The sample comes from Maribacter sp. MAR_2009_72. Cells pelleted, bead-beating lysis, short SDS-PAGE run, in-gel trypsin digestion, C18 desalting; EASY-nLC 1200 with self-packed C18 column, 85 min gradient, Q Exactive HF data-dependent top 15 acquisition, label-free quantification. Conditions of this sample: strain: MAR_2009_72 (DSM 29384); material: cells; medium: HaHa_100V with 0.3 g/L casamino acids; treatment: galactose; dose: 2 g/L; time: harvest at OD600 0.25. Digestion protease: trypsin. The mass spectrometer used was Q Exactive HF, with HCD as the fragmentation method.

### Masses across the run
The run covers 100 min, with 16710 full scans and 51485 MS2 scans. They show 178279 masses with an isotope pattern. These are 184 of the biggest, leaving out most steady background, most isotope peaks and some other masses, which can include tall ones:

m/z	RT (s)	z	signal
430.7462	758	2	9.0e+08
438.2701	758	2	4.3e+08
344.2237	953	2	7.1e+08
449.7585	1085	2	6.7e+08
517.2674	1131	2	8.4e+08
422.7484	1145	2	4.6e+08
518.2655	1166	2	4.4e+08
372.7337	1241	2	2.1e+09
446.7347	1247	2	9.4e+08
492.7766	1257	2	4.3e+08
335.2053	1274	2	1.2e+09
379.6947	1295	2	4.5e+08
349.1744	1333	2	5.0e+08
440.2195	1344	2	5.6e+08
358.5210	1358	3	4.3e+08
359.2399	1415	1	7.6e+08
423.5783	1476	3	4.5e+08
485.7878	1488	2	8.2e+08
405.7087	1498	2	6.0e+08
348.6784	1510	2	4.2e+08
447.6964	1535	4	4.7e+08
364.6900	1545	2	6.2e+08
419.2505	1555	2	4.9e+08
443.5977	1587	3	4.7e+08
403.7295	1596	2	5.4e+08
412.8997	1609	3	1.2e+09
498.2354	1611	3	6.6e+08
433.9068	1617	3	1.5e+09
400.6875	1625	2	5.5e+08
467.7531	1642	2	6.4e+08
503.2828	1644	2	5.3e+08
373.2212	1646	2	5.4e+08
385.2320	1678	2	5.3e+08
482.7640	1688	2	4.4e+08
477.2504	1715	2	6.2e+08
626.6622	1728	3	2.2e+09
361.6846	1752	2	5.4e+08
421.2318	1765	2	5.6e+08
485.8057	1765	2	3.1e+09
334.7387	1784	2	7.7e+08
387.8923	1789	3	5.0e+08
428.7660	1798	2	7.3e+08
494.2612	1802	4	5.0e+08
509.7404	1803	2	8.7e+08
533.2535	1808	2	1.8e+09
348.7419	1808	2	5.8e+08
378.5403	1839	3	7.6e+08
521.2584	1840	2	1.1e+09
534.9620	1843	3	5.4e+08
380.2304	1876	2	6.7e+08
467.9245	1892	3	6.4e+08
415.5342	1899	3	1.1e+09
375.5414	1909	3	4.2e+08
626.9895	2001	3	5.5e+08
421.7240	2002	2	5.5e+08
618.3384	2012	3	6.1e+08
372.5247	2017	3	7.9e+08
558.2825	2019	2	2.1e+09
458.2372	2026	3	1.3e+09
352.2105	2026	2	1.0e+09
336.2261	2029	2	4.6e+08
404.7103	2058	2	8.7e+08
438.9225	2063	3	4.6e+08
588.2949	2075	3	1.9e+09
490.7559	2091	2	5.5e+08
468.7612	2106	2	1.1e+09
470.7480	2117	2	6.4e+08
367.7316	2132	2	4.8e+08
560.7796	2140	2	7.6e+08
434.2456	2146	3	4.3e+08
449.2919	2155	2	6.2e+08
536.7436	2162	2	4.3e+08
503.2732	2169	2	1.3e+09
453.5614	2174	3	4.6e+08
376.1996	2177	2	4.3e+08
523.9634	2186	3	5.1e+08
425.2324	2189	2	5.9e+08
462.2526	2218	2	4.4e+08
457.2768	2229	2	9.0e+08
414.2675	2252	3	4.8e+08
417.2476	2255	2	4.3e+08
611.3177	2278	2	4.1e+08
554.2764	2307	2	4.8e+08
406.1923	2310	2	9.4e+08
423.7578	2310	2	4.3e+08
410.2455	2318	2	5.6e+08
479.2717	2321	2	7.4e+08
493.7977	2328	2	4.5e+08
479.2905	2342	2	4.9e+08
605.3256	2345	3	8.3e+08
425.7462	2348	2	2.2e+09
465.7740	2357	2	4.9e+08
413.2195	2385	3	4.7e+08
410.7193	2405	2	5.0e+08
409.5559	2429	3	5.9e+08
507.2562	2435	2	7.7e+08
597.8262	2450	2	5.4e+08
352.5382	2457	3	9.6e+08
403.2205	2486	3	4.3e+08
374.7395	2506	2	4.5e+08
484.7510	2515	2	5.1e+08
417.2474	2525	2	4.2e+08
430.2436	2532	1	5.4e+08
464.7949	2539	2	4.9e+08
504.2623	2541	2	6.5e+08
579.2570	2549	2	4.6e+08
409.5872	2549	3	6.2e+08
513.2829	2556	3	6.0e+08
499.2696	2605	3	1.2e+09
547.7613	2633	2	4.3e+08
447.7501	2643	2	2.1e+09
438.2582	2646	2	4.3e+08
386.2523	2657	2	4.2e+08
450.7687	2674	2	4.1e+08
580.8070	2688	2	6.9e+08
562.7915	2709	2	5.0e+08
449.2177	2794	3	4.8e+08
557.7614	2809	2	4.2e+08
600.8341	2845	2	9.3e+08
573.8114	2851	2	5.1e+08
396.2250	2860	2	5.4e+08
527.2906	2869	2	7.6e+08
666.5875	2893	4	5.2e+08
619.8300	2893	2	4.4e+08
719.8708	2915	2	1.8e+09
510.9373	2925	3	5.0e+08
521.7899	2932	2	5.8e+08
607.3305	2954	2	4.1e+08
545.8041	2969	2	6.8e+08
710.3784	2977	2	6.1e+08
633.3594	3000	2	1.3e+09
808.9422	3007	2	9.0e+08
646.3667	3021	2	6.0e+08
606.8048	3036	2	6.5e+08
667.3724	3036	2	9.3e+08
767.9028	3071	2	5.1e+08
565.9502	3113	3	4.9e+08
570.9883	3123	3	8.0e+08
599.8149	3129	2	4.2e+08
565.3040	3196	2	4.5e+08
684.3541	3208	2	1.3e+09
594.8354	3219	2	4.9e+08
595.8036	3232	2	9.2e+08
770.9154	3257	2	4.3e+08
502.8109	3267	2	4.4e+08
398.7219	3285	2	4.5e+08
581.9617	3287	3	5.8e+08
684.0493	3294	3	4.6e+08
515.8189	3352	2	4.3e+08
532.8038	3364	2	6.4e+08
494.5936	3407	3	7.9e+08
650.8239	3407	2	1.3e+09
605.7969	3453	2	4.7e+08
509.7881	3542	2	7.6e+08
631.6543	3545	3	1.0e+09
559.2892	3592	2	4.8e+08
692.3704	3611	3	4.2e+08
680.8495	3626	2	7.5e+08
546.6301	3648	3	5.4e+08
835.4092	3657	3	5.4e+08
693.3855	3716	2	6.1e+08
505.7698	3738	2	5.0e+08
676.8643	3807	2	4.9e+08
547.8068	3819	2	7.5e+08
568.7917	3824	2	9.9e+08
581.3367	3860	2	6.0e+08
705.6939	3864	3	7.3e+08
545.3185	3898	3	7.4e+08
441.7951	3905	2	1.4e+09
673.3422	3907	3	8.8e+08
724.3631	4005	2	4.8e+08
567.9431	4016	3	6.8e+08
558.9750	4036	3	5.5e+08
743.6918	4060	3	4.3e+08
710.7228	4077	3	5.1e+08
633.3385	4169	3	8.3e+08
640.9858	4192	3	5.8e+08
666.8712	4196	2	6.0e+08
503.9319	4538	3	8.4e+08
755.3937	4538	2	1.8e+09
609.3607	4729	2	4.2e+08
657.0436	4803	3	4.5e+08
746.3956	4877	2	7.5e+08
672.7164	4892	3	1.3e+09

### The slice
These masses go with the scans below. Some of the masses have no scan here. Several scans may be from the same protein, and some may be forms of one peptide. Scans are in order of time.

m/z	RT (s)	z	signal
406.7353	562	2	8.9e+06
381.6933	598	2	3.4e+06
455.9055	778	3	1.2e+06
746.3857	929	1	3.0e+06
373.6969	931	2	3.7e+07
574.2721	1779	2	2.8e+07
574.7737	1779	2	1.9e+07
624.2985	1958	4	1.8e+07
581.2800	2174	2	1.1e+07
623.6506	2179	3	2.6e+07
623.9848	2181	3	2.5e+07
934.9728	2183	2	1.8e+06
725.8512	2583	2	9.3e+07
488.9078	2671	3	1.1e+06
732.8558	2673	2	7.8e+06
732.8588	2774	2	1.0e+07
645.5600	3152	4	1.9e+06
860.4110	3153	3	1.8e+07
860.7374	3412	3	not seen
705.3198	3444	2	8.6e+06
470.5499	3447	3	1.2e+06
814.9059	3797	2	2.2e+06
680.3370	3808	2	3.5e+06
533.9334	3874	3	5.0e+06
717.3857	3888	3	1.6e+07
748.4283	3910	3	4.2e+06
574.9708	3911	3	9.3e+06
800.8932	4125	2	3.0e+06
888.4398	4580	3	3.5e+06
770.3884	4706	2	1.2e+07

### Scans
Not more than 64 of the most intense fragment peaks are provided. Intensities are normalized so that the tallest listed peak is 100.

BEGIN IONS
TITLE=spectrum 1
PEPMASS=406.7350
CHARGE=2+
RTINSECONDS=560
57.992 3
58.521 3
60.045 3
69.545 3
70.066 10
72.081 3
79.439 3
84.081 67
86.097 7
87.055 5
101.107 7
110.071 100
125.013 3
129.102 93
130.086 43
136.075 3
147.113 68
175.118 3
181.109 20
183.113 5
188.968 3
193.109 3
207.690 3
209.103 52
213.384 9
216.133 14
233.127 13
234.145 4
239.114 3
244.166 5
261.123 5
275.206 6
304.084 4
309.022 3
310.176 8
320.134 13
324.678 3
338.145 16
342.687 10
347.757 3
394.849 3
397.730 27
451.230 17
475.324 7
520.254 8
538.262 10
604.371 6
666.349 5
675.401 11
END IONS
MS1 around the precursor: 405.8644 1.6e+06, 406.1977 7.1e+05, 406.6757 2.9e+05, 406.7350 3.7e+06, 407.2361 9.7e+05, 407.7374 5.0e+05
What each peak is: y1 +K at 147.113, y2 +K at 275.206, y4 +LS at 475.324, y5 +E at 604.371, y6 +A at 675.401, b2 +HA at 209.103, b3 +E at 338.145, b4 +L at 451.230, b5 +S at 538.262, b6 +K at 666.349, y1-H2O at 129.102, y1-NH3 at 130.086, b3-H2O at 320.134, b5-H2O at 520.254, b6-H2O 2+ at 324.678, a2 at 181.109, precursor-H2O 2+ at 397.730, internal-SK at 216.133, S immonium at 60.045, K-NH3 immonium at 84.081, L/I immonium at 86.097, K immonium at 101.107, H immonium at 110.071
Peptide matches:
1. HAELSKK (99%)
Source protein: Cytochrome c551/c552 (SAMN05192545_2803, A0ABY0USN3, Maribacter dokdonensis)

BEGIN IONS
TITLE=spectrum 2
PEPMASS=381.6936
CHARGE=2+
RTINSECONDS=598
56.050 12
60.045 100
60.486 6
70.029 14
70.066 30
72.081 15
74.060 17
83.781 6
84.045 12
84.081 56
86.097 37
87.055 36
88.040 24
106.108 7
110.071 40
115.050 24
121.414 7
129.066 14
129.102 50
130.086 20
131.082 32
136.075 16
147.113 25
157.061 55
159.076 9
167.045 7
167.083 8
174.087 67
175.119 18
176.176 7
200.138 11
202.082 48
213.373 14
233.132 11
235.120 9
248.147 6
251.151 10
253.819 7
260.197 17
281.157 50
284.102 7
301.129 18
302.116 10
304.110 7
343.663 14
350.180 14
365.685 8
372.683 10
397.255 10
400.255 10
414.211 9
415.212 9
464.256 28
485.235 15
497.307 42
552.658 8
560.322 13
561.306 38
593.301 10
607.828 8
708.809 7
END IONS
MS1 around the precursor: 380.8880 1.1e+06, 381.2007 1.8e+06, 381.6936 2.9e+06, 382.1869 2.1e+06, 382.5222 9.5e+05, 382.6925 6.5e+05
What each peak is: y1 +K at 147.113, y2 +I at 260.197, y4 +GM[Oxidation] at 464.256, y5 +P at 561.306, y5 2+ at 281.157, b2 +NS at 202.082, y1-H2O at 129.102, y1-NH3 at 130.086, y4-CH4SO at 400.255, y5-CH4SO at 497.307, a1 at 87.055, a2 at 174.087, internal-PGM[Oxidation] at 302.116, S immonium at 60.045, P immonium at 70.066, K-NH3 immonium at 84.081, L/I immonium at 86.097
Peptide matches:
1. NSPGM[Oxidation]IK (90%)
Source protein: a variant or close relative of Cytochrome c551/c552 (SAMN05192545_2803, A0ABY0USN3, Maribacter dokdonensis)

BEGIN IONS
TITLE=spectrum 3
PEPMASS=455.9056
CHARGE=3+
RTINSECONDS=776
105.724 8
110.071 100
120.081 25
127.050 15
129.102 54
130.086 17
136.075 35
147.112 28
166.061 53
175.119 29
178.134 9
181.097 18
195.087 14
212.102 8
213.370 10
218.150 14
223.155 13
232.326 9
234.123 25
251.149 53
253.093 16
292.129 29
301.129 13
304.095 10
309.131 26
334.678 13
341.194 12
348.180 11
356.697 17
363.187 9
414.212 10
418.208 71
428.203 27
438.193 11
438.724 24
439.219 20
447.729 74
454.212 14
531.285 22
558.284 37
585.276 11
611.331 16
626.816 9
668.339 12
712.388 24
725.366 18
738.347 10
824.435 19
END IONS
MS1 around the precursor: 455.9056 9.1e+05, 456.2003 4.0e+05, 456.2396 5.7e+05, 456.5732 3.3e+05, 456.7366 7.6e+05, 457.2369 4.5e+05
What each peak is: y1 +K at 147.112, y2 +A at 218.150, y5 +NAQ at 531.285, y6 +H at 668.339, y6 2+ at 334.678, y7 +G at 725.366, y7 2+ at 363.187, y8 +V at 824.435, y10 2+ +YQ at 558.284, y11 2+ +H at 626.816, b2 +IH at 251.149, b3 +Y at 414.212, b7 2+ at 418.208, y1-H2O at 129.102, y1-NH3 at 130.086, a2 at 223.155, internal-GH at 195.087, internal-YQ at 292.129, internal-HY at 301.129, internal-GHN at 309.131, H immonium at 110.071, Y immonium at 136.075
Peptide matches:
1. IHYQVGHNAQAK (99%)

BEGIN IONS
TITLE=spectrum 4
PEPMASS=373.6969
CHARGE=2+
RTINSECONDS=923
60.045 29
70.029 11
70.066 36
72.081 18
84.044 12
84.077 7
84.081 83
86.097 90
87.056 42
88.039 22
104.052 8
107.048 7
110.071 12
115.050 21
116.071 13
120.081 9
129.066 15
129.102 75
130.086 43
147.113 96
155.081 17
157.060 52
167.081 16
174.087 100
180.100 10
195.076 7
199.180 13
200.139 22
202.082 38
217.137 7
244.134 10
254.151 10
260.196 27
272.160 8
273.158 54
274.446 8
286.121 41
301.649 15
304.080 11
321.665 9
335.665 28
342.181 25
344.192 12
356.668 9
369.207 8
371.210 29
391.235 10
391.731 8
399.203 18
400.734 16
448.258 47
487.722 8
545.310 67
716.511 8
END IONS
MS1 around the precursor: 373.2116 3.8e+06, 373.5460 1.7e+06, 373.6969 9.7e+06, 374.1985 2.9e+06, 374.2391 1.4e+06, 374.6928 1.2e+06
Relative to scan 2, this peptide measures about 15.99 Da lighter. The peaks in common include that scan's b2, y1 and y2. Moved by the same mass, divided by the ion's charge: scan 2's y4 to 448.258, y5 to 545.310, y5 2+ to 273.158.
What each peak is: y1 +K at 147.113, y2 +I at 260.196, y3 +M at 391.235, y4 +G at 448.258, y5 +P at 545.310, y5 2+ at 273.158, b2 +NS at 202.082, y1-H2O at 129.102, y1-NH3 at 130.086, a1 at 87.056, a2 at 174.087, internal-PG at 155.081, internal-PGM at 286.121, internal-PGMI at 399.203, S immonium at 60.045, P immonium at 70.066, K-NH3 immonium at 84.081, L/I immonium at 86.097, M immonium at 104.052
Peptide matches:
1. NSPGMIK (99%)
Source protein: a variant or close relative of Cytochrome c551/c552 (SAMN05192545_2803, A0ABY0USN3, Maribacter dokdonensis)

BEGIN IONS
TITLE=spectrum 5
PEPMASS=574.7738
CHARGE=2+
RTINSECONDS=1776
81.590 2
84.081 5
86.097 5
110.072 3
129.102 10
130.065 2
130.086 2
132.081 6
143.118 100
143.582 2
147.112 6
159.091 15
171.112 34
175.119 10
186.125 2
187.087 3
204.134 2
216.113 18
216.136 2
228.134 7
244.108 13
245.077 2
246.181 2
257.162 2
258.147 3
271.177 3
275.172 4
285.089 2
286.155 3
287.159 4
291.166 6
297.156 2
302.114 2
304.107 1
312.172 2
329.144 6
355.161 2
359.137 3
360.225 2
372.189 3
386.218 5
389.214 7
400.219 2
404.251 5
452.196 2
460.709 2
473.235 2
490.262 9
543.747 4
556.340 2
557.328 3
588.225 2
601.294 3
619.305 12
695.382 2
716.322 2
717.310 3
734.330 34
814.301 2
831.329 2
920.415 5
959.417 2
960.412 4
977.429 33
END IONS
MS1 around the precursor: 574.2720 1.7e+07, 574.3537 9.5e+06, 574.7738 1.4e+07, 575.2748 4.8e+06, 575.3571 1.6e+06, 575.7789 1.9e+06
What each peak is: y1 +K at 147.112, y2 +Q at 275.172, y3 +N at 389.214, y4 +T at 490.262, y5 +E at 619.305, y6 +D at 734.330, y7 +W at 920.415, y7 2+ at 460.709, y8 +G at 977.429, b2 +AV at 171.112, b3 +G at 228.134, y1-H2O at 129.102, y1-NH3 at 130.086, y2-H2O at 257.162, y2-NH3 at 258.147, y3-NH3 at 372.189, y4-NH3 at 473.235, y5-H2O at 601.294, y6-H2O at 716.322, y6-NH3 at 717.310, y7-NH3 2+ at 452.196, y8-H2O at 959.417, y8-NH3 at 960.412, a2 at 143.118, internal-GW-CO at 216.113, internal-GW at 244.108, internal-DE at 245.077, internal-WD at 302.114, internal-GWD at 359.137, K-NH3 immonium at 84.081, W immonium at 159.091
Peptide matches:
1. AVGWDETNQK at M+1 (99%)
Source protein: Cytochrome c551/c552 (SAMN05192545_2803, A0ABY0USN3, Maribacter dokdonensis)

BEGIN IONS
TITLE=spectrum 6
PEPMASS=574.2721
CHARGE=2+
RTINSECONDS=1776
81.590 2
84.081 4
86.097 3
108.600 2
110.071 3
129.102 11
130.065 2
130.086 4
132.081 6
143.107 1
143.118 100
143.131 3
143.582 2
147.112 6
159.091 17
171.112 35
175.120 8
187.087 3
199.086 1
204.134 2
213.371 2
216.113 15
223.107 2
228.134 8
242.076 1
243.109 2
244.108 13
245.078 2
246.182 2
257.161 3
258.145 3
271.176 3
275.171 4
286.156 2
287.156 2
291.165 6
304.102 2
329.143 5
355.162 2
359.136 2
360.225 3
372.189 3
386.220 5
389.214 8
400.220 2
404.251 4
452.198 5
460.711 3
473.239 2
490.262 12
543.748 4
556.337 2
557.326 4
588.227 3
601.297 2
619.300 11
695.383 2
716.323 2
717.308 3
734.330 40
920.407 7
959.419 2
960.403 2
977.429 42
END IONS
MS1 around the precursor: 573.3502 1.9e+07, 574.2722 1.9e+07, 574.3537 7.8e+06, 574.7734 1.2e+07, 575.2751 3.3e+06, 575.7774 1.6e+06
What each peak is: y1 +K at 147.112, y2 +Q at 275.171, y3 +N at 389.214, y4 +T at 490.262, y5 +E at 619.300, y6 +D at 734.330, y7 +W at 920.407, y7 2+ at 460.711, y8 +G at 977.429, b2 +AV at 171.112, b3 +G at 228.134, y1-H2O at 129.102, y1-NH3 at 130.086, y2-H2O at 257.161, y2-NH3 at 258.145, y3-NH3 at 372.189, y4-NH3 at 473.239, y5-H2O at 601.297, y6-H2O at 716.323, y6-NH3 at 717.308, y7-NH3 2+ at 452.198, y8-H2O at 959.419, y8-NH3 at 960.403, a2 at 143.118, internal-GW-CO at 216.113, internal-NQ at 243.109, internal-GW at 244.108, internal-DE at 245.078, internal-GWD at 359.136, K-NH3 immonium at 84.081, W immonium at 159.091
Peptide matches:
1. AVGWDETNQK (99%)
Source protein: Cytochrome c551/c552 (SAMN05192545_2803, A0ABY0USN3, Maribacter dokdonensis)

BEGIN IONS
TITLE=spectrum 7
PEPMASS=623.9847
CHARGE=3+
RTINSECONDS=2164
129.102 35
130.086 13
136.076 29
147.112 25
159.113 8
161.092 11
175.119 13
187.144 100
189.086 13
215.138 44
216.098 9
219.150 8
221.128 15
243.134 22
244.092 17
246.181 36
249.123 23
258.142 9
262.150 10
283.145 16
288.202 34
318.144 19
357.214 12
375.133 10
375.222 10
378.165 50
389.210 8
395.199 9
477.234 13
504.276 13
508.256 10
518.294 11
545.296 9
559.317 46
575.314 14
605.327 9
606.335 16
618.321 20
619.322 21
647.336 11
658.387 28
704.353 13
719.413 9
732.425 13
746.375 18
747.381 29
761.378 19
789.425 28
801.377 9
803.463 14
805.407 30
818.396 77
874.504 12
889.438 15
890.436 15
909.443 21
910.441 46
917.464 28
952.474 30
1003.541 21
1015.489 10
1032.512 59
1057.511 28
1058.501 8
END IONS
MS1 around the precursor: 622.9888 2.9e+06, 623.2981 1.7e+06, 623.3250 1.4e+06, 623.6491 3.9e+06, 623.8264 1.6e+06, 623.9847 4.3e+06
What each peak is: y1 +K at 147.112, y6 at 647.336, y7 +N at 761.378, y8 +G at 818.396, y9 +V at 917.464, b5 at 545.296, b7 +PY at 805.407, b8 +F at 952.474, y1-H2O at 129.102, y1-NH3 at 130.086, y5-NH3 2+ at 258.142, y8-NH3 at 801.377, a2 at 159.113, Y immonium at 136.076
Peptide matches:
1. VSTKEPYFVGNDNASIK at M+1 (90%)

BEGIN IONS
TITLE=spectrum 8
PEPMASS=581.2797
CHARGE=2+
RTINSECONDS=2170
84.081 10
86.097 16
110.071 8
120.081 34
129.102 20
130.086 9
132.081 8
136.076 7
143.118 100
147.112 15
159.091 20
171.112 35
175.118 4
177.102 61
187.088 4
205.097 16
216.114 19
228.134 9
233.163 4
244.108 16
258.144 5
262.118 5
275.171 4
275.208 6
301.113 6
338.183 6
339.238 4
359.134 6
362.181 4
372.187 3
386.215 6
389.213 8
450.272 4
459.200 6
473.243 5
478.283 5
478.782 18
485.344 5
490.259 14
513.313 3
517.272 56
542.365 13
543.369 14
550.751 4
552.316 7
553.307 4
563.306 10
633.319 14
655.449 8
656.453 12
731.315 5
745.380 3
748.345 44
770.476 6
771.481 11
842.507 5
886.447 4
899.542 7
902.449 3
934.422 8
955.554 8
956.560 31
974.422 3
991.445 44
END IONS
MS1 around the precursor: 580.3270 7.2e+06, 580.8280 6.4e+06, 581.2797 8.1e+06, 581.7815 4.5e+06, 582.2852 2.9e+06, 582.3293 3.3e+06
Against scan 6, this peptide measures about 14.02 Da heavier. Shared peaks include that scan's b2, b3, y1, y2, y3 and y4. Moved by the same mass: scan 6's y5 to 633.319, y6 to 748.345, y7 to 934.422, y8 to 991.445.
What each peak is: y1 +K at 147.112, y2 +Q at 275.171, y3 +N at 389.213, y4 +T at 490.259, y5 +E[Methyl] at 633.319, y6 +D at 748.345, y7 +W at 934.422, y8 +G at 991.445, b2 +AV at 171.112, b3 +G at 228.134, y1-H2O at 129.102, y1-NH3 at 130.086, y2-NH3 at 258.144, y3-NH3 at 372.187, y6-NH3 at 731.315, y7-NH3 2+ at 459.200, y8-NH3 at 974.422, a2 at 143.118, internal-GW-CO at 216.114, internal-GW at 244.108, internal-GWD at 359.134, K-NH3 immonium at 84.081, W immonium at 159.091
Peptide matches:
1. AVGWDE[Methyl]TNQK (90%)
Source protein: Cytochrome c551/c552 (SAMN05192545_2803, A0ABY0USN3, Maribacter dokdonensis)

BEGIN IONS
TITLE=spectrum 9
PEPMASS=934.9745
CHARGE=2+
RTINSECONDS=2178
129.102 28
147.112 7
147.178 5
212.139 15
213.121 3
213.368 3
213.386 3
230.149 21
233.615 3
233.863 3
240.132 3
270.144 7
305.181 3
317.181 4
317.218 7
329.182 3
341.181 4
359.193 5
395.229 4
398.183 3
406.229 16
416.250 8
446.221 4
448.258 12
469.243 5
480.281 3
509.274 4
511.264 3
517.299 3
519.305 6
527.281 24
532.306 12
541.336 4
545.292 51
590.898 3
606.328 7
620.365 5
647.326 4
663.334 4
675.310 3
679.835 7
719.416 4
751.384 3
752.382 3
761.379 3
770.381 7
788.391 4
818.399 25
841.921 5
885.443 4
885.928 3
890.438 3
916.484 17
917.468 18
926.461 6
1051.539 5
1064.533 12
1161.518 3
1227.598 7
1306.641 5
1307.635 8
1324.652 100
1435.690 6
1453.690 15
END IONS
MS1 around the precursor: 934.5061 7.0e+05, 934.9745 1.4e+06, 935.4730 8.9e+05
What each peak is: y1 +K at 147.112, y5 at 532.306, y7 +ND at 761.379, y8 +G at 818.399, y9 +V at 917.468, y10 +F at 1064.533, y11 +Y at 1227.598, y12 +P at 1324.652, y13 +E at 1453.690, y15 2+ +TK at 841.921, y16 2+ +S at 885.443, b4 at 416.250, b5 +E at 545.292, b9 at 1051.539, y1-H2O at 129.102, y12-H2O at 1306.641, y12-NH3 at 1307.635, y13-H2O at 1435.690, b3-H2O at 270.144, b5-H2O at 527.281, a5 at 517.299, precursor-NH3 2+ at 926.461, internal-TK-H2O at 212.139, internal-TK at 230.149, internal-STK at 317.181, internal-TKE-H2O at 341.181, internal-TKE at 359.193, internal-STKE at 446.221
Peptide matches:
1. VSTKEPYFVGNDNASIK (99%)

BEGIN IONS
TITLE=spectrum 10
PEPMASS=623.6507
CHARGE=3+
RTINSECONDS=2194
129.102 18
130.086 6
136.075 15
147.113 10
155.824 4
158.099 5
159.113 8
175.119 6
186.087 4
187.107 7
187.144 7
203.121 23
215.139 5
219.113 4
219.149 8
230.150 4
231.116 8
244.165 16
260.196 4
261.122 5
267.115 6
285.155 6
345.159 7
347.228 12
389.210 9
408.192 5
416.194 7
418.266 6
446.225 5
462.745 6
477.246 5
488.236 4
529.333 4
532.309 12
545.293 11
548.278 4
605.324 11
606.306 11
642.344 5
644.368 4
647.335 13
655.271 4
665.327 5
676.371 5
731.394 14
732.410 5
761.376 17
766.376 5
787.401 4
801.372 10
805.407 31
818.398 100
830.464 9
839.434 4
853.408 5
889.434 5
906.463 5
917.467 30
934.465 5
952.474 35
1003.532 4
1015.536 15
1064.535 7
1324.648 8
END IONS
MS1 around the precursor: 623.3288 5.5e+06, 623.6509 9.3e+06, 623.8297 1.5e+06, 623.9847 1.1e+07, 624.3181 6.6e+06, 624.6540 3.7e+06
The same neutral mass as scan 9, in a different charge state and at about the same time. Recurring here: scan 9's b5, y1, y5, y7, y8, y9, y10 and y12.
What each peak is: y1 +K at 147.113, y2 +I at 260.196, y3 +S at 347.228, y4 +A at 418.266, y5 +N at 532.309, y6 +D at 647.335, y7 +N at 761.376, y8 +G at 818.398, y9 +V at 917.467, y10 +F at 1064.535, y12 +PY at 1324.648, b2 +VS at 187.107, b5 +TKE at 545.293, b6 +P at 642.344, b7 +Y at 805.407, b8 +F at 952.474, y1-H2O at 129.102, y1-NH3 at 130.086, y8-NH3 at 801.372, b7-H2O at 787.401, b8-H2O at 934.465, b16-NH3 2+ at 853.408, a2 at 159.113, internal-NA at 186.087, internal-TK at 230.150, internal-PY at 261.122, internal-PYF at 408.192, internal-STKE at 446.225, Y immonium at 136.075
Peptide matches:
1. VSTKEPYFVGNDNASIK (99%)

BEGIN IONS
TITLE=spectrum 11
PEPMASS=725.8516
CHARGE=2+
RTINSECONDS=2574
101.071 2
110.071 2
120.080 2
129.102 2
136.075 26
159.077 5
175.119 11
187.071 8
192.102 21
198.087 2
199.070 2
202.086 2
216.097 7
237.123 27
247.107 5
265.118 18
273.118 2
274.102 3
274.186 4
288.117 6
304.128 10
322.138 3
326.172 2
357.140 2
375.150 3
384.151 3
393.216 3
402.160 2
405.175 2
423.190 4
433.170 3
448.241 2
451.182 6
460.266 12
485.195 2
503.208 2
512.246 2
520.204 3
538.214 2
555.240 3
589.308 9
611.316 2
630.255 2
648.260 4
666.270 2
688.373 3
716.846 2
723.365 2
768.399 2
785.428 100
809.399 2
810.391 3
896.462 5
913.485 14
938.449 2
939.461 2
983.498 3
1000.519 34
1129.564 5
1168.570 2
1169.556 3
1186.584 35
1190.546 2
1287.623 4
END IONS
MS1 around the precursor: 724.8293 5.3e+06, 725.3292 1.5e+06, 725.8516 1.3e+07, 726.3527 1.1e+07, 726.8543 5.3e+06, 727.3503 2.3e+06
What each peak is: y1 +R at 175.119, y2 +V at 274.186, y3 +W at 460.266, y4 +E at 589.308, y5 +V at 688.373, y6 +P at 785.428, y6 2+ at 393.216, y7 +Q at 913.485, y8 +S at 1000.519, y9 +E at 1129.564, y10 +G at 1186.584, y11 +T at 1287.623, b2 +YT at 265.118, b3 +G at 322.138, b4 +E at 451.182, b5 +S at 538.214, b6 +Q at 666.270, y6-NH3 at 768.399, y7-NH3 at 896.462, y7-H2O 2+ at 448.241, y8-NH3 at 983.498, y10-H2O at 1168.570, y10-NH3 at 1169.556, b2-H2O at 247.107, b3-H2O at 304.128, b4-H2O at 433.170, b5-H2O at 520.204, b6-H2O at 648.260, a2 at 237.123, a4 at 423.190, precursor-H2O 2+ at 716.846, internal-TG at 159.077, internal-GE at 187.071, internal-SQ-H2O at 198.087, internal-SQ at 216.097, internal-GES at 274.102, internal-TGE at 288.117, internal-PVE at 326.172, internal-TGES at 375.150, internal-GESQ at 402.160, internal-PVEW at 512.246, internal-PVEWV at 611.316, Q immonium at 101.071, Y immonium at 136.075
Peptide matches:
1. YTGESQPVEWVR (99%)
Source protein: Cytochrome c551/c552 (SAMN05192545_2803, A0ABY0USN3, Maribacter dokdonensis)

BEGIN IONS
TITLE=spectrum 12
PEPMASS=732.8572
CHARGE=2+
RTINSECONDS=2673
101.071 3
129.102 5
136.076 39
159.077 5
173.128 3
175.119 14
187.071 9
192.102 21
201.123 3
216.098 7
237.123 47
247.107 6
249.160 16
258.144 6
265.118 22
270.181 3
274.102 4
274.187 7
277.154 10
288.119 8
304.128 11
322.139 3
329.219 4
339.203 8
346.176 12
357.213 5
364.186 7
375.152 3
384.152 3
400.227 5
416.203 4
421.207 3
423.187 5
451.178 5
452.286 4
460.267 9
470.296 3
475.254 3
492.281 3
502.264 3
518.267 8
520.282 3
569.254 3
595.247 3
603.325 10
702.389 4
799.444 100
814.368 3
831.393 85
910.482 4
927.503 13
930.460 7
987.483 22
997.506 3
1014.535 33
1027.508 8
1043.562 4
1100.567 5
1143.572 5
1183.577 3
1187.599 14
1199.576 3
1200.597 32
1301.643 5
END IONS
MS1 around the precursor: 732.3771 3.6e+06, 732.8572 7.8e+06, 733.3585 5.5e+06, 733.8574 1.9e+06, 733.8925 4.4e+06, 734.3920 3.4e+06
What each peak is: y1 +R at 175.119, y2 +V at 274.187, y3 +W at 460.267, y5 +IE at 702.389, y6 +P at 799.444, y6 2+ at 400.227, y7 +Q at 927.503, y8 +S at 1014.535, y9 +E at 1143.572, y10 +G at 1200.597, y11 +T at 1301.643, b2 +YT at 265.118, b3 +G at 322.139, b4 +E at 451.178, y7-NH3 at 910.482, y8-NH3 at 997.506, y10-NH3 at 1183.577, b2-H2O at 247.107, b3-H2O at 304.128, a2 at 237.123, a4 at 423.187, internal-TG at 159.077, internal-GE at 187.071, internal-SQ at 216.098, internal-GES at 274.102, internal-TGE at 288.119, internal-QPI at 339.203, internal-TGES at 375.152, Q immonium at 101.071, Y immonium at 136.076
Peptide matches:
1. YTGESQPIEWVR (99%)
Source protein: a variant or close relative of Cytochrome c551/c552 (SAMN05192545_2803, A0ABY0USN3, Maribacter dokdonensis)
Likely interfering peptide: IYSLGVPTDQTNR, charge 2, m/z 732.38; its peaks: b2 at 277.154, b3 at 364.186, y4 at 518.267, y7 at 831.393, y8 at 930.460, y9 at 987.483, y10 at 1100.567, y11 at 1187.599

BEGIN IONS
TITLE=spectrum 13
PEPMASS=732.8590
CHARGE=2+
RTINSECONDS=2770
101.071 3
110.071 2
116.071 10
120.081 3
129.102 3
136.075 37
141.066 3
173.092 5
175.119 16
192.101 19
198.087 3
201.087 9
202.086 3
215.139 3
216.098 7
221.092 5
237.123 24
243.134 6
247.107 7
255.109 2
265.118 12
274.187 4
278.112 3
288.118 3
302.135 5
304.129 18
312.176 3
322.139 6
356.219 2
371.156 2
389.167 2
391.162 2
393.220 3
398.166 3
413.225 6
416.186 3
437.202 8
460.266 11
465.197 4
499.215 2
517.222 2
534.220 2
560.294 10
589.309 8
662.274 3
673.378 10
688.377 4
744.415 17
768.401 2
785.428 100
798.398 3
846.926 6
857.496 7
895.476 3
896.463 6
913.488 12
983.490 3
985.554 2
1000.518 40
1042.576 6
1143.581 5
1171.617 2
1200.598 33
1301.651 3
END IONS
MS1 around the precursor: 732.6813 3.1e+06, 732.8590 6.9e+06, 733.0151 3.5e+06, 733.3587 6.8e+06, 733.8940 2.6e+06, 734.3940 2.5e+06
The same precursor as scan 12, but 2 min later. Recurring here: that scan's b2, b3, y1, y2, y3, y9, y10 and y11.
What each peak is: y1 +R at 175.119, y2 +V at 274.187, y3 +W at 460.266, y4 +E at 589.309, y9 at 1143.581, y10 +G at 1200.598, y11 +T at 1301.651, b2 +YT at 265.118, b3 +G at 322.139, b2-H2O at 247.107, b3-H2O at 304.129, a2 at 237.123, internal-TGE at 288.118, Q immonium at 101.071, Y immonium at 136.075
Peptide matches:
1. YTGESQPIEWVR (99%)
Source protein: a variant or close relative of Cytochrome c551/c552 (SAMN05192545_2803, A0ABY0USN3, Maribacter dokdonensis)
Likely interfering peptide: YGGSAENTGSTEGQIALFTHR, charge 3, m/z 732.68; its peaks: b2 at 221.092, b3 at 278.112, y2 at 312.176, y3 at 413.225, y4 at 560.294, y5 at 673.378, y6 at 744.415, y7 at 857.496, y8 at 985.554, y9 at 1042.576, y10 at 1171.617

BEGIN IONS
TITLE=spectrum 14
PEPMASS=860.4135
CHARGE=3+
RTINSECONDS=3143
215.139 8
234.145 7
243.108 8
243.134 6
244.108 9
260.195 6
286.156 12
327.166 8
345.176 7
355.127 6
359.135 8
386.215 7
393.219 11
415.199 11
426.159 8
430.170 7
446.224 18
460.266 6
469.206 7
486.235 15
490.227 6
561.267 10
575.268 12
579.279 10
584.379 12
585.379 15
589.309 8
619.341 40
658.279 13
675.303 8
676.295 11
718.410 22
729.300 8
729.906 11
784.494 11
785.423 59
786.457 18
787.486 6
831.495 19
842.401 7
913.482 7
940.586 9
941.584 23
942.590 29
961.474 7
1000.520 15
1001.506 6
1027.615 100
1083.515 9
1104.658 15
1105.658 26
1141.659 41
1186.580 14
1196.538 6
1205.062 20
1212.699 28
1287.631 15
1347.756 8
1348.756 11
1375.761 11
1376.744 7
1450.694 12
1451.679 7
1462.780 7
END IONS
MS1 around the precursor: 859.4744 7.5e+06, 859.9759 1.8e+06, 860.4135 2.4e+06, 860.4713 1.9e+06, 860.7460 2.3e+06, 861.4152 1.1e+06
Relative to scan 11, this peptide measures about 1128.53 Da heavier. Recurring here: scan 11's y3, y4, y6, y6 2+, y7, y8, y10 and y11.
What each peak is: y3 +WVR at 460.266, y4 +E at 589.309, y6 +PV at 785.423, y6 2+ at 393.219, y7 +Q at 913.482, y8 +S at 1000.520, y10 +GE at 1186.580, y11 +T at 1287.631, y12 +Y at 1450.694, y16 2+ at 961.474, y18 2+ +DE at 1083.515, y20 2+ +GW at 1205.062, b6 at 658.279, y4-H2O 2+ at 286.156, y20-NH3 2+ at 1196.538, internal-GWD at 359.135, internal-VEW at 415.199
Peptide matches:
1. AVGWDETNQKYTGESQPVEWVR (99%)
Source protein: Cytochrome c551/c552 (SAMN05192545_2803, A0ABY0USN3, Maribacter dokdonensis)

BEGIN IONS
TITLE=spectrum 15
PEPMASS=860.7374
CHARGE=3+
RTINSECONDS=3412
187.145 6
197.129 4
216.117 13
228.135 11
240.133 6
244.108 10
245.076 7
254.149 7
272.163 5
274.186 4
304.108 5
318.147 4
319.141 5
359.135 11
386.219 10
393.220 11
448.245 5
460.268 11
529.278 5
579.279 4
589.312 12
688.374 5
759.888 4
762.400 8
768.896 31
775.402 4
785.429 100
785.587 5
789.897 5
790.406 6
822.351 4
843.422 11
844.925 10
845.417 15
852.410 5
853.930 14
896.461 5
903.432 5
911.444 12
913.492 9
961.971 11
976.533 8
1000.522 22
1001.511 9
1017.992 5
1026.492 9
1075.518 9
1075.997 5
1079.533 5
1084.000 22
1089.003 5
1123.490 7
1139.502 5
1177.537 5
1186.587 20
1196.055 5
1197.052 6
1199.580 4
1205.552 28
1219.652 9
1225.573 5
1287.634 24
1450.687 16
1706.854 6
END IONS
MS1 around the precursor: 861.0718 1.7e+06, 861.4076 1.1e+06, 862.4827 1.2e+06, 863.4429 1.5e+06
Against scan 14, this peptide measures about 0.97 Da heavier. The peaks in common include that scan's y4, y6, y6 2+, y7, y8, y10, y11 and y12. Moved by the same mass, divided by the ion's charge: that scan's y16 2+ to 961.971, y18 2+ to 1084.000, y20 2+ to 1205.552.
What each peak is: y2 +VR at 274.186, y3 +W at 460.268, y4 +E at 589.312, y5 +V at 688.374, y6 +P at 785.429, y6 2+ at 393.220, y7 +Q at 913.492, y8 +S at 1000.522, y10 +GE at 1186.587, y11 +T at 1287.634, y12 +Y at 1450.687, y13 2+ +K at 789.897, y14 +Q at 1706.854, y14 2+ at 853.930, y15 2+ +N[Deamidated] at 911.444, y16 2+ +T at 961.971, y17 2+ +E at 1026.492, y18 2+ +D at 1084.000, y20 2+ +GW at 1205.552, b3 +AVG at 228.135, y7-NH3 at 896.461, y7-H2O 2+ at 448.245, y14-H2O 2+ at 844.925, y14-NH3 2+ at 845.417, y20-NH3 2+ at 1197.052, internal-PV at 197.129, internal-GW at 244.108, internal-DE at 245.076, internal-GWD at 359.135
Peptide matches:
1. AVGWDETN[Deamidated]QKYTGESQPVEWVR (98%)
Source protein: Cytochrome c551/c552 (SAMN05192545_2803, A0ABY0USN3, Maribacter dokdonensis)

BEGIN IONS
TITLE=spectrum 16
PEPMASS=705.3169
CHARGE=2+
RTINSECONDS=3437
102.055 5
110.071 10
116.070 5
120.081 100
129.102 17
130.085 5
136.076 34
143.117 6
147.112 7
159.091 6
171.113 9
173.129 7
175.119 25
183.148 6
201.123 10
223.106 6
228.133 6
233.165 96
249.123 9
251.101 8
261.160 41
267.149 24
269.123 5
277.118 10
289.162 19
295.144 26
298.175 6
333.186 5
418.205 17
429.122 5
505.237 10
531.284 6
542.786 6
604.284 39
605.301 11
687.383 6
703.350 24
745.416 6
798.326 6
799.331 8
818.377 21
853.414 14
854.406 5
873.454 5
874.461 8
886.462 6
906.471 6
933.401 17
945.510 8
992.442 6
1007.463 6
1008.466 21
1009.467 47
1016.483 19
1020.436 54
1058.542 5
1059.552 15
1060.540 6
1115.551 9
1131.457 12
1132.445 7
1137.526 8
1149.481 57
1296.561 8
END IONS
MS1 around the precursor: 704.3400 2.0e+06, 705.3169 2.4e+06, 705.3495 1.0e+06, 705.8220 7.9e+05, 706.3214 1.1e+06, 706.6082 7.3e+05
What each peak is: y1 +R at 175.119, y2 +N at 289.162, y3 +E at 418.205, y4 +W at 604.284, y5 +V at 703.350, y6 +D at 818.377, y7 +D at 933.401, y8 +S at 1020.436, y9 +E at 1149.481, y10 +F at 1296.561, b2 +LF at 261.160, b8 at 992.442, y9-NH3 at 1132.445, a2 at 233.165, internal-FE-CO at 249.123, internal-FE at 277.118, E immonium at 102.055, F immonium at 120.081, W immonium at 159.091
Peptide matches:
1. LFESDDVWENR (90%)

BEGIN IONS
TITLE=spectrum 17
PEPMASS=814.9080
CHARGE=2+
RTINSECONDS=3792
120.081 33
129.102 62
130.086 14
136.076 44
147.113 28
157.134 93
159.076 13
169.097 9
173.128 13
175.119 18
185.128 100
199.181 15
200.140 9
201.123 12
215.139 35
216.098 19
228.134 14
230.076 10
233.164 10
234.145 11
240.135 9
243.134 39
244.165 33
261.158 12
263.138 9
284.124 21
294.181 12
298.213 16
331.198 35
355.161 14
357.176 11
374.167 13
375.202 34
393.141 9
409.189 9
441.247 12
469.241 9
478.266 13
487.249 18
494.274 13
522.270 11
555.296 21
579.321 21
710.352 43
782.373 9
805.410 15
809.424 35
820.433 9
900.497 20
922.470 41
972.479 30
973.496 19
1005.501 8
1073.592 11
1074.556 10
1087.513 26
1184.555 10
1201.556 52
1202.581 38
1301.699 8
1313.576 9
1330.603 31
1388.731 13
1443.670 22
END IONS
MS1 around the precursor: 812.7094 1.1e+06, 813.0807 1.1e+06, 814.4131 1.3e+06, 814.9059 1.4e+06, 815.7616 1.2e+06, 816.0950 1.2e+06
What each peak is: y1 +K at 147.113, y2 +P at 244.165, y3 +S at 331.198, y4 +F at 478.266, y6 +MT at 710.352, y7 +V at 809.424, y8 +Y at 972.479, y9 +D at 1087.513, y10 +N at 1201.556, y11 +E at 1330.603, y12 +L at 1443.670, b2 +AI at 185.128, b3 +L at 298.213, y1-H2O at 129.102, y1-NH3 at 130.086, y11-NH3 at 1313.576, a2 at 157.134, internal-LE-CO at 215.139, internal-ND at 230.076, internal-LE at 243.134, internal-YV at 263.138, internal-LEN at 357.176, internal-NDY at 393.141, F immonium at 120.081, Y immonium at 136.076
Peptide matches:
1. AILENDYVMTFSPK at M+1 (99%)

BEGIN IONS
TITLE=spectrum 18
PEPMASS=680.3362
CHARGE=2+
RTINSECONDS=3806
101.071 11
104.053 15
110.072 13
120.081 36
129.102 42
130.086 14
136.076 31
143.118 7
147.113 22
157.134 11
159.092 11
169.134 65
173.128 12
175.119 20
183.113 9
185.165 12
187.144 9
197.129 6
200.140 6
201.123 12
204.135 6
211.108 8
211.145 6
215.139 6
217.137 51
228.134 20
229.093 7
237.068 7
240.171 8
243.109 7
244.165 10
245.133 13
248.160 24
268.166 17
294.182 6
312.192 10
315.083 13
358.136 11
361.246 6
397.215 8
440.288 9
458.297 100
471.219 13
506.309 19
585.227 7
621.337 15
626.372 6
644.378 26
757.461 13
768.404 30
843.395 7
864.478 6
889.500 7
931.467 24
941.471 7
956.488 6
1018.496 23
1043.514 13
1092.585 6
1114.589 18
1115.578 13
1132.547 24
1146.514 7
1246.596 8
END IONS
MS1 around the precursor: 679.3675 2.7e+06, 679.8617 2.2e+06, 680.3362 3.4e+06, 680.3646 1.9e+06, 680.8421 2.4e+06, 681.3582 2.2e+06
What each peak is: y1 +R at 175.119, y4 +AFI at 506.309, y5 +D at 621.337, y6 +F at 768.404, y7 +Y at 931.467, y8 +S at 1018.496, y9 +N at 1132.547, y10 +N at 1246.596, b2 +IN at 228.134, b2-NH3 at 211.108, a2 at 200.140, F immonium at 120.081, Y immonium at 136.076
Peptide matches:
1. INNSYFDAFIR (99%)
Likely interfering peptide: LMDNQLWPLTK, charge 2, m/z 679.86; its peaks: y1 at 147.113, b2 at 245.133, y2 at 248.160, y3 at 361.246, y4 at 458.297, y5 at 644.378, y6 at 757.461, y9 at 1114.589

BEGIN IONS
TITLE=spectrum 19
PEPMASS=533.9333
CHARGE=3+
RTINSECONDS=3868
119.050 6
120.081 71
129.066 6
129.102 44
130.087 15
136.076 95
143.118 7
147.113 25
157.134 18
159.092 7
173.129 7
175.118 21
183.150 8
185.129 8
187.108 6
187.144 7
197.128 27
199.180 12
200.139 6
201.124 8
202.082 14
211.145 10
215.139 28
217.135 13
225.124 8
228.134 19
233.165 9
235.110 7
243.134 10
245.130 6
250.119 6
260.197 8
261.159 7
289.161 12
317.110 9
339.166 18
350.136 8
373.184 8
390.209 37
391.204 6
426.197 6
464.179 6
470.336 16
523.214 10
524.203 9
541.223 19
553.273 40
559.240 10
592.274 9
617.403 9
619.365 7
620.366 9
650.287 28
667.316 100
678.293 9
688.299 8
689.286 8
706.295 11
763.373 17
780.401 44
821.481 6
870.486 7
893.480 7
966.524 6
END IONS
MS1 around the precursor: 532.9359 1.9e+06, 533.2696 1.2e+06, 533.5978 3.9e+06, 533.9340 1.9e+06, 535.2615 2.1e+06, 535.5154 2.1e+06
What each peak is: y1 +R at 175.118, y2 +N at 289.161, y3 +T at 390.209, y4 +Y at 553.273, y5 +N at 667.316, y6 +L at 780.401, y7 +L at 893.480, b2 +EI at 243.134, b5 +NSD at 559.240, b6 +F at 706.295, y3-NH3 at 373.184, y5-NH3 at 650.287, y6-NH3 at 763.373, b2-H2O at 225.124, b3-H2O at 339.166, b4-H2O at 426.197, b5-H2O at 541.223, b6-H2O at 688.299, a2 at 215.139, internal-IN-CO at 200.139, internal-NS at 202.082, internal-IN at 228.134, internal-FL-CO at 233.165, internal-FL at 261.159, internal-NSD at 317.110, internal-SDF at 350.136, internal-NSDF at 464.179, F immonium at 120.081, Y immonium at 136.076
Peptide matches:
1. EINSDFLLNYTNR at M+1 (99%)

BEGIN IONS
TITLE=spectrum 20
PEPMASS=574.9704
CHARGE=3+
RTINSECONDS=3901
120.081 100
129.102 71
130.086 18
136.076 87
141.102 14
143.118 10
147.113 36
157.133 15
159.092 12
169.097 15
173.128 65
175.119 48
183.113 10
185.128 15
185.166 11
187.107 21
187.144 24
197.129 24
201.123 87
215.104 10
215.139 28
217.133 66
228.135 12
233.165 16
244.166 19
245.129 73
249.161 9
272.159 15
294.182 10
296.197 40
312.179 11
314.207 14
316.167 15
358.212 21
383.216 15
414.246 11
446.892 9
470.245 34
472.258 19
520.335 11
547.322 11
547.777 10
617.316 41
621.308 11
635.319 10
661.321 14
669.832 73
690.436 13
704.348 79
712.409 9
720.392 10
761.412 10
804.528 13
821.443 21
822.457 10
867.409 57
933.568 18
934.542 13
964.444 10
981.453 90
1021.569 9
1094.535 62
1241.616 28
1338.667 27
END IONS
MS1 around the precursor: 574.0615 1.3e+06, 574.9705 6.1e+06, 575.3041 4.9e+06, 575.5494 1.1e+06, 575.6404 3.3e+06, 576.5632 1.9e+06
What each peak is: y1 +R at 175.119, y2 +H at 312.179, y3 +A at 383.216, y4 +S at 470.245, y5 +F at 617.316, y6 +S at 704.348, y7 +Y at 867.409, y8 +N at 981.453, y9 +L at 1094.535, y9 2+ at 547.777, y10 +F at 1241.616, y10 2+ at 621.308, y11 +P at 1338.667, y11 2+ at 669.832, b2 +IS at 201.123, b3 +I at 314.207, y11-NH3 2+ at 661.321, b2-H2O at 183.113, b3-H2O at 296.197, a2 at 173.128, internal-AP-CO at 141.102, internal-IA-CO at 157.133, internal-AP at 169.097, internal-IA at 185.128, internal-PF-CO at 217.133, internal-LN at 228.135, internal-PF at 245.129, internal-SIA at 272.159, internal-APF at 316.167, internal-PFL at 358.212, internal-PFLN at 472.258, internal-PFLNY at 635.319, F immonium at 120.081, Y immonium at 136.076
Peptide matches:
1. ISIAPFLNYSFSAHR (99%)

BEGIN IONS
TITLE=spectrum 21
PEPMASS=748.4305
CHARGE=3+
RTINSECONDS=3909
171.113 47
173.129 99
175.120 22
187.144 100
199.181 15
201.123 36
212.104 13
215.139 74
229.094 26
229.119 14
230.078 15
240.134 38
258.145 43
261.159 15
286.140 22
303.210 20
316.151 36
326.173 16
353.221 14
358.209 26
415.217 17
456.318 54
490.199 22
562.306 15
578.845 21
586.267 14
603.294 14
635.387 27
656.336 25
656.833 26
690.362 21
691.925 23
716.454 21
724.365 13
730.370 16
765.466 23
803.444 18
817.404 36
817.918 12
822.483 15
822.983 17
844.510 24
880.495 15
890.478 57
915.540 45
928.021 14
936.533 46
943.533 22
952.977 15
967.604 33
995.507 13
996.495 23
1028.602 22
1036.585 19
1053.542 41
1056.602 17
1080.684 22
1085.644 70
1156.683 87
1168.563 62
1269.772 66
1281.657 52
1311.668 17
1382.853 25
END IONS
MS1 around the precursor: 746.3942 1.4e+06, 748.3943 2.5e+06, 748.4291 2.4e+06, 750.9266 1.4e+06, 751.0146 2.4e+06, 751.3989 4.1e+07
What each peak is: y2 +RK at 303.210, y7 at 844.510, y8 +A at 915.540, y10 +GL at 1085.644, y11 +A at 1156.683, y11 2+ at 578.845, y12 +I at 1269.772, y12 2+ at 635.387, y13 +I at 1382.853, y13 2+ at 691.925, y14 2+ +F at 765.466, y15 2+ +N at 822.483, y17 2+ +NN at 936.533, y19 2+ +SI at 1036.585, b2 +GI at 171.113, b3 +S at 258.145, y17-NH3 2+ at 928.021, b3-H2O at 240.134, b4-H2O at 353.221, y15 2+ isotope at 822.983
Peptide matches:
1. GISINNNFIIAGLAQTQAIRK at M+1 (99%)

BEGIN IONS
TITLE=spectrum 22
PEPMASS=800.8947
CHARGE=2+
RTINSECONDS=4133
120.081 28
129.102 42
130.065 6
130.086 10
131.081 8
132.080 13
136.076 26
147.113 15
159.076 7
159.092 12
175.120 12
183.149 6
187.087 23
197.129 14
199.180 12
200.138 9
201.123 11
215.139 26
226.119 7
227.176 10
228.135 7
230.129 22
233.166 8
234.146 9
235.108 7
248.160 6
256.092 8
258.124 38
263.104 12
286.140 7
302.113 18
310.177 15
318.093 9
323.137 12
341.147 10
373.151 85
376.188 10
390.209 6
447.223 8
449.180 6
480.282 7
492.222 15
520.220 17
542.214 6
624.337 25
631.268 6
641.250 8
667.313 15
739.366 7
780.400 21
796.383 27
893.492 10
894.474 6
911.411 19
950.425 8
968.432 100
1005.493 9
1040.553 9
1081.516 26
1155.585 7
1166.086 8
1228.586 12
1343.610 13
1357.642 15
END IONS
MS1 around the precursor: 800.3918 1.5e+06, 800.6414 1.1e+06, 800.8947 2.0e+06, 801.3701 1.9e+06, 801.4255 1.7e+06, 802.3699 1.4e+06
What each peak is: y1 +R at 175.120, y3 +TN at 390.209, y5 +NY at 667.313, y6 +L at 780.400, y7 +L at 893.492, y8 +F at 1040.553, y9 +D at 1155.585, y11 +N[Deamidated]S at 1357.642, b5-H2O at 542.214, a2 at 215.139, F immonium at 120.081, Y immonium at 136.076
Peptide matches:
1. EIN[Deamidated]SDFLLNYTNR at M+1 (80%)
2. EINSDFLLNYTNR at M+2 (5%)
Either deamidation, or the instrument picked a heavier isotope.

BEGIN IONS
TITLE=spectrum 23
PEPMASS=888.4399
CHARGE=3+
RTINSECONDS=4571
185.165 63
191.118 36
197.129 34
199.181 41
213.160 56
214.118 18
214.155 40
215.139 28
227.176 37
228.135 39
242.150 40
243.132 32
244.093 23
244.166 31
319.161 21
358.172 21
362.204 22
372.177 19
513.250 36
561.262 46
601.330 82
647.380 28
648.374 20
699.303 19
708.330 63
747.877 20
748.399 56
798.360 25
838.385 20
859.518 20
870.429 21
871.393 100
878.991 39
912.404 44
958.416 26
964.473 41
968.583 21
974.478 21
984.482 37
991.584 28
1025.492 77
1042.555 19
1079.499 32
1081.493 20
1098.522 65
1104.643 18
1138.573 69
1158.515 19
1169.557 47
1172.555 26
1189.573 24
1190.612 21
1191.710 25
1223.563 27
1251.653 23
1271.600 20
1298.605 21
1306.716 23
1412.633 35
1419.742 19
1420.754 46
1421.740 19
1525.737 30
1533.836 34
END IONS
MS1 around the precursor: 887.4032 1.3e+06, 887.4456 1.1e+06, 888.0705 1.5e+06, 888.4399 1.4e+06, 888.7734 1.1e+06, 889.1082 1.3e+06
What each peak is: y3 +GDK at 319.161, y5 +NQ at 561.262, y6 +F at 708.330, y7 +Y at 871.393, y8 +L at 984.482, y9 +N at 1098.522, y10 +A at 1169.557, y11 +E at 1298.605, y12 +N at 1412.633, y13 +L at 1525.737, b3 +KND at 358.172, b6 +PED at 699.303, b7 +V at 798.360, b8 +N at 912.404, b9 +L at 1025.492, b9 2+ at 513.250, b10 +I at 1138.573, b11 +L at 1251.653, b13 2+ +NE at 747.877, y9-NH3 at 1081.493
Peptide matches:
1. KNDPEDVNLILNEANLYFNQGDK (99%)

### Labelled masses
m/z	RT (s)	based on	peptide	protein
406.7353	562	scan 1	HAELSKK	Cytochrome c551/c552 (A0ABY0USN3)
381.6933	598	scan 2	NSPGM[Oxidation]IK	a variant or close relative of Cytochrome c551/c552 (A0ABY0USN3)
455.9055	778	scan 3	IHYQVGHNAQAK	-
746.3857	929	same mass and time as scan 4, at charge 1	NSPGMIK	a variant or close relative of Cytochrome c551/c552 (A0ABY0USN3)
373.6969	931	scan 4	NSPGMIK	a variant or close relative of Cytochrome c551/c552 (A0ABY0USN3)
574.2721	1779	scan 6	AVGWDETNQK	Cytochrome c551/c552 (A0ABY0USN3)
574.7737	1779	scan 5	AVGWDETNQK at M+1	Cytochrome c551/c552 (A0ABY0USN3)
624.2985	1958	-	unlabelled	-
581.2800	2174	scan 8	AVGWDE[Methyl]TNQK	Cytochrome c551/c552 (A0ABY0USN3)
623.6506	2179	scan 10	VSTKEPYFVGNDNASIK	-
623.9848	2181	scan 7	VSTKEPYFVGNDNASIK at M+1	-
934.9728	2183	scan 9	VSTKEPYFVGNDNASIK	-
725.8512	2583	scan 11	YTGESQPVEWVR	Cytochrome c551/c552 (A0ABY0USN3)
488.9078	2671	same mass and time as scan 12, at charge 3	YTGESQPIEWVR	a variant or close relative of Cytochrome c551/c552 (A0ABY0USN3)
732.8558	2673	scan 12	YTGESQPIEWVR	a variant or close relative of Cytochrome c551/c552 (A0ABY0USN3)
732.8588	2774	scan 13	YTGESQPIEWVR	a variant or close relative of Cytochrome c551/c552 (A0ABY0USN3)
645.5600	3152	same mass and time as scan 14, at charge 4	AVGWDETNQKYTGESQPVEWVR	Cytochrome c551/c552 (A0ABY0USN3)
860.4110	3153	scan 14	AVGWDETNQKYTGESQPVEWVR	Cytochrome c551/c552 (A0ABY0USN3)
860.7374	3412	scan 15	AVGWDETN[Deamidated]QKYTGESQPVEWVR	Cytochrome c551/c552 (A0ABY0USN3)
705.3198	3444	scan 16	LFESDDVWENR	-
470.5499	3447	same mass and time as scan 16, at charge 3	LFESDDVWENR	-
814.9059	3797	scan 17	AILENDYVMTFSPK at M+1	-
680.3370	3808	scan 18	INNSYFDAFIR	-
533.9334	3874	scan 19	EINSDFLLNYTNR at M+1	-
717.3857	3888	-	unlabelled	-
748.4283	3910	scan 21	GISINNNFIIAGLAQTQAIRK at M+1	-
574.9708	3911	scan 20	ISIAPFLNYSFSAHR	-
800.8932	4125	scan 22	EIN[Deamidated]SDFLLNYTNR at M+1 (uncertain)	-
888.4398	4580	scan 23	KNDPEDVNLILNEANLYFNQGDK	-
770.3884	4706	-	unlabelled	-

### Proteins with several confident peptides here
- Scans 1, 2, 4, 5, 6, 8, 11, 12, 13, 14 and 15: 6 peptides of Cytochrome c551/c552 (SAMN05192545_2803, A0ABY0USN3, Maribacter dokdonensis) or of its close relatives.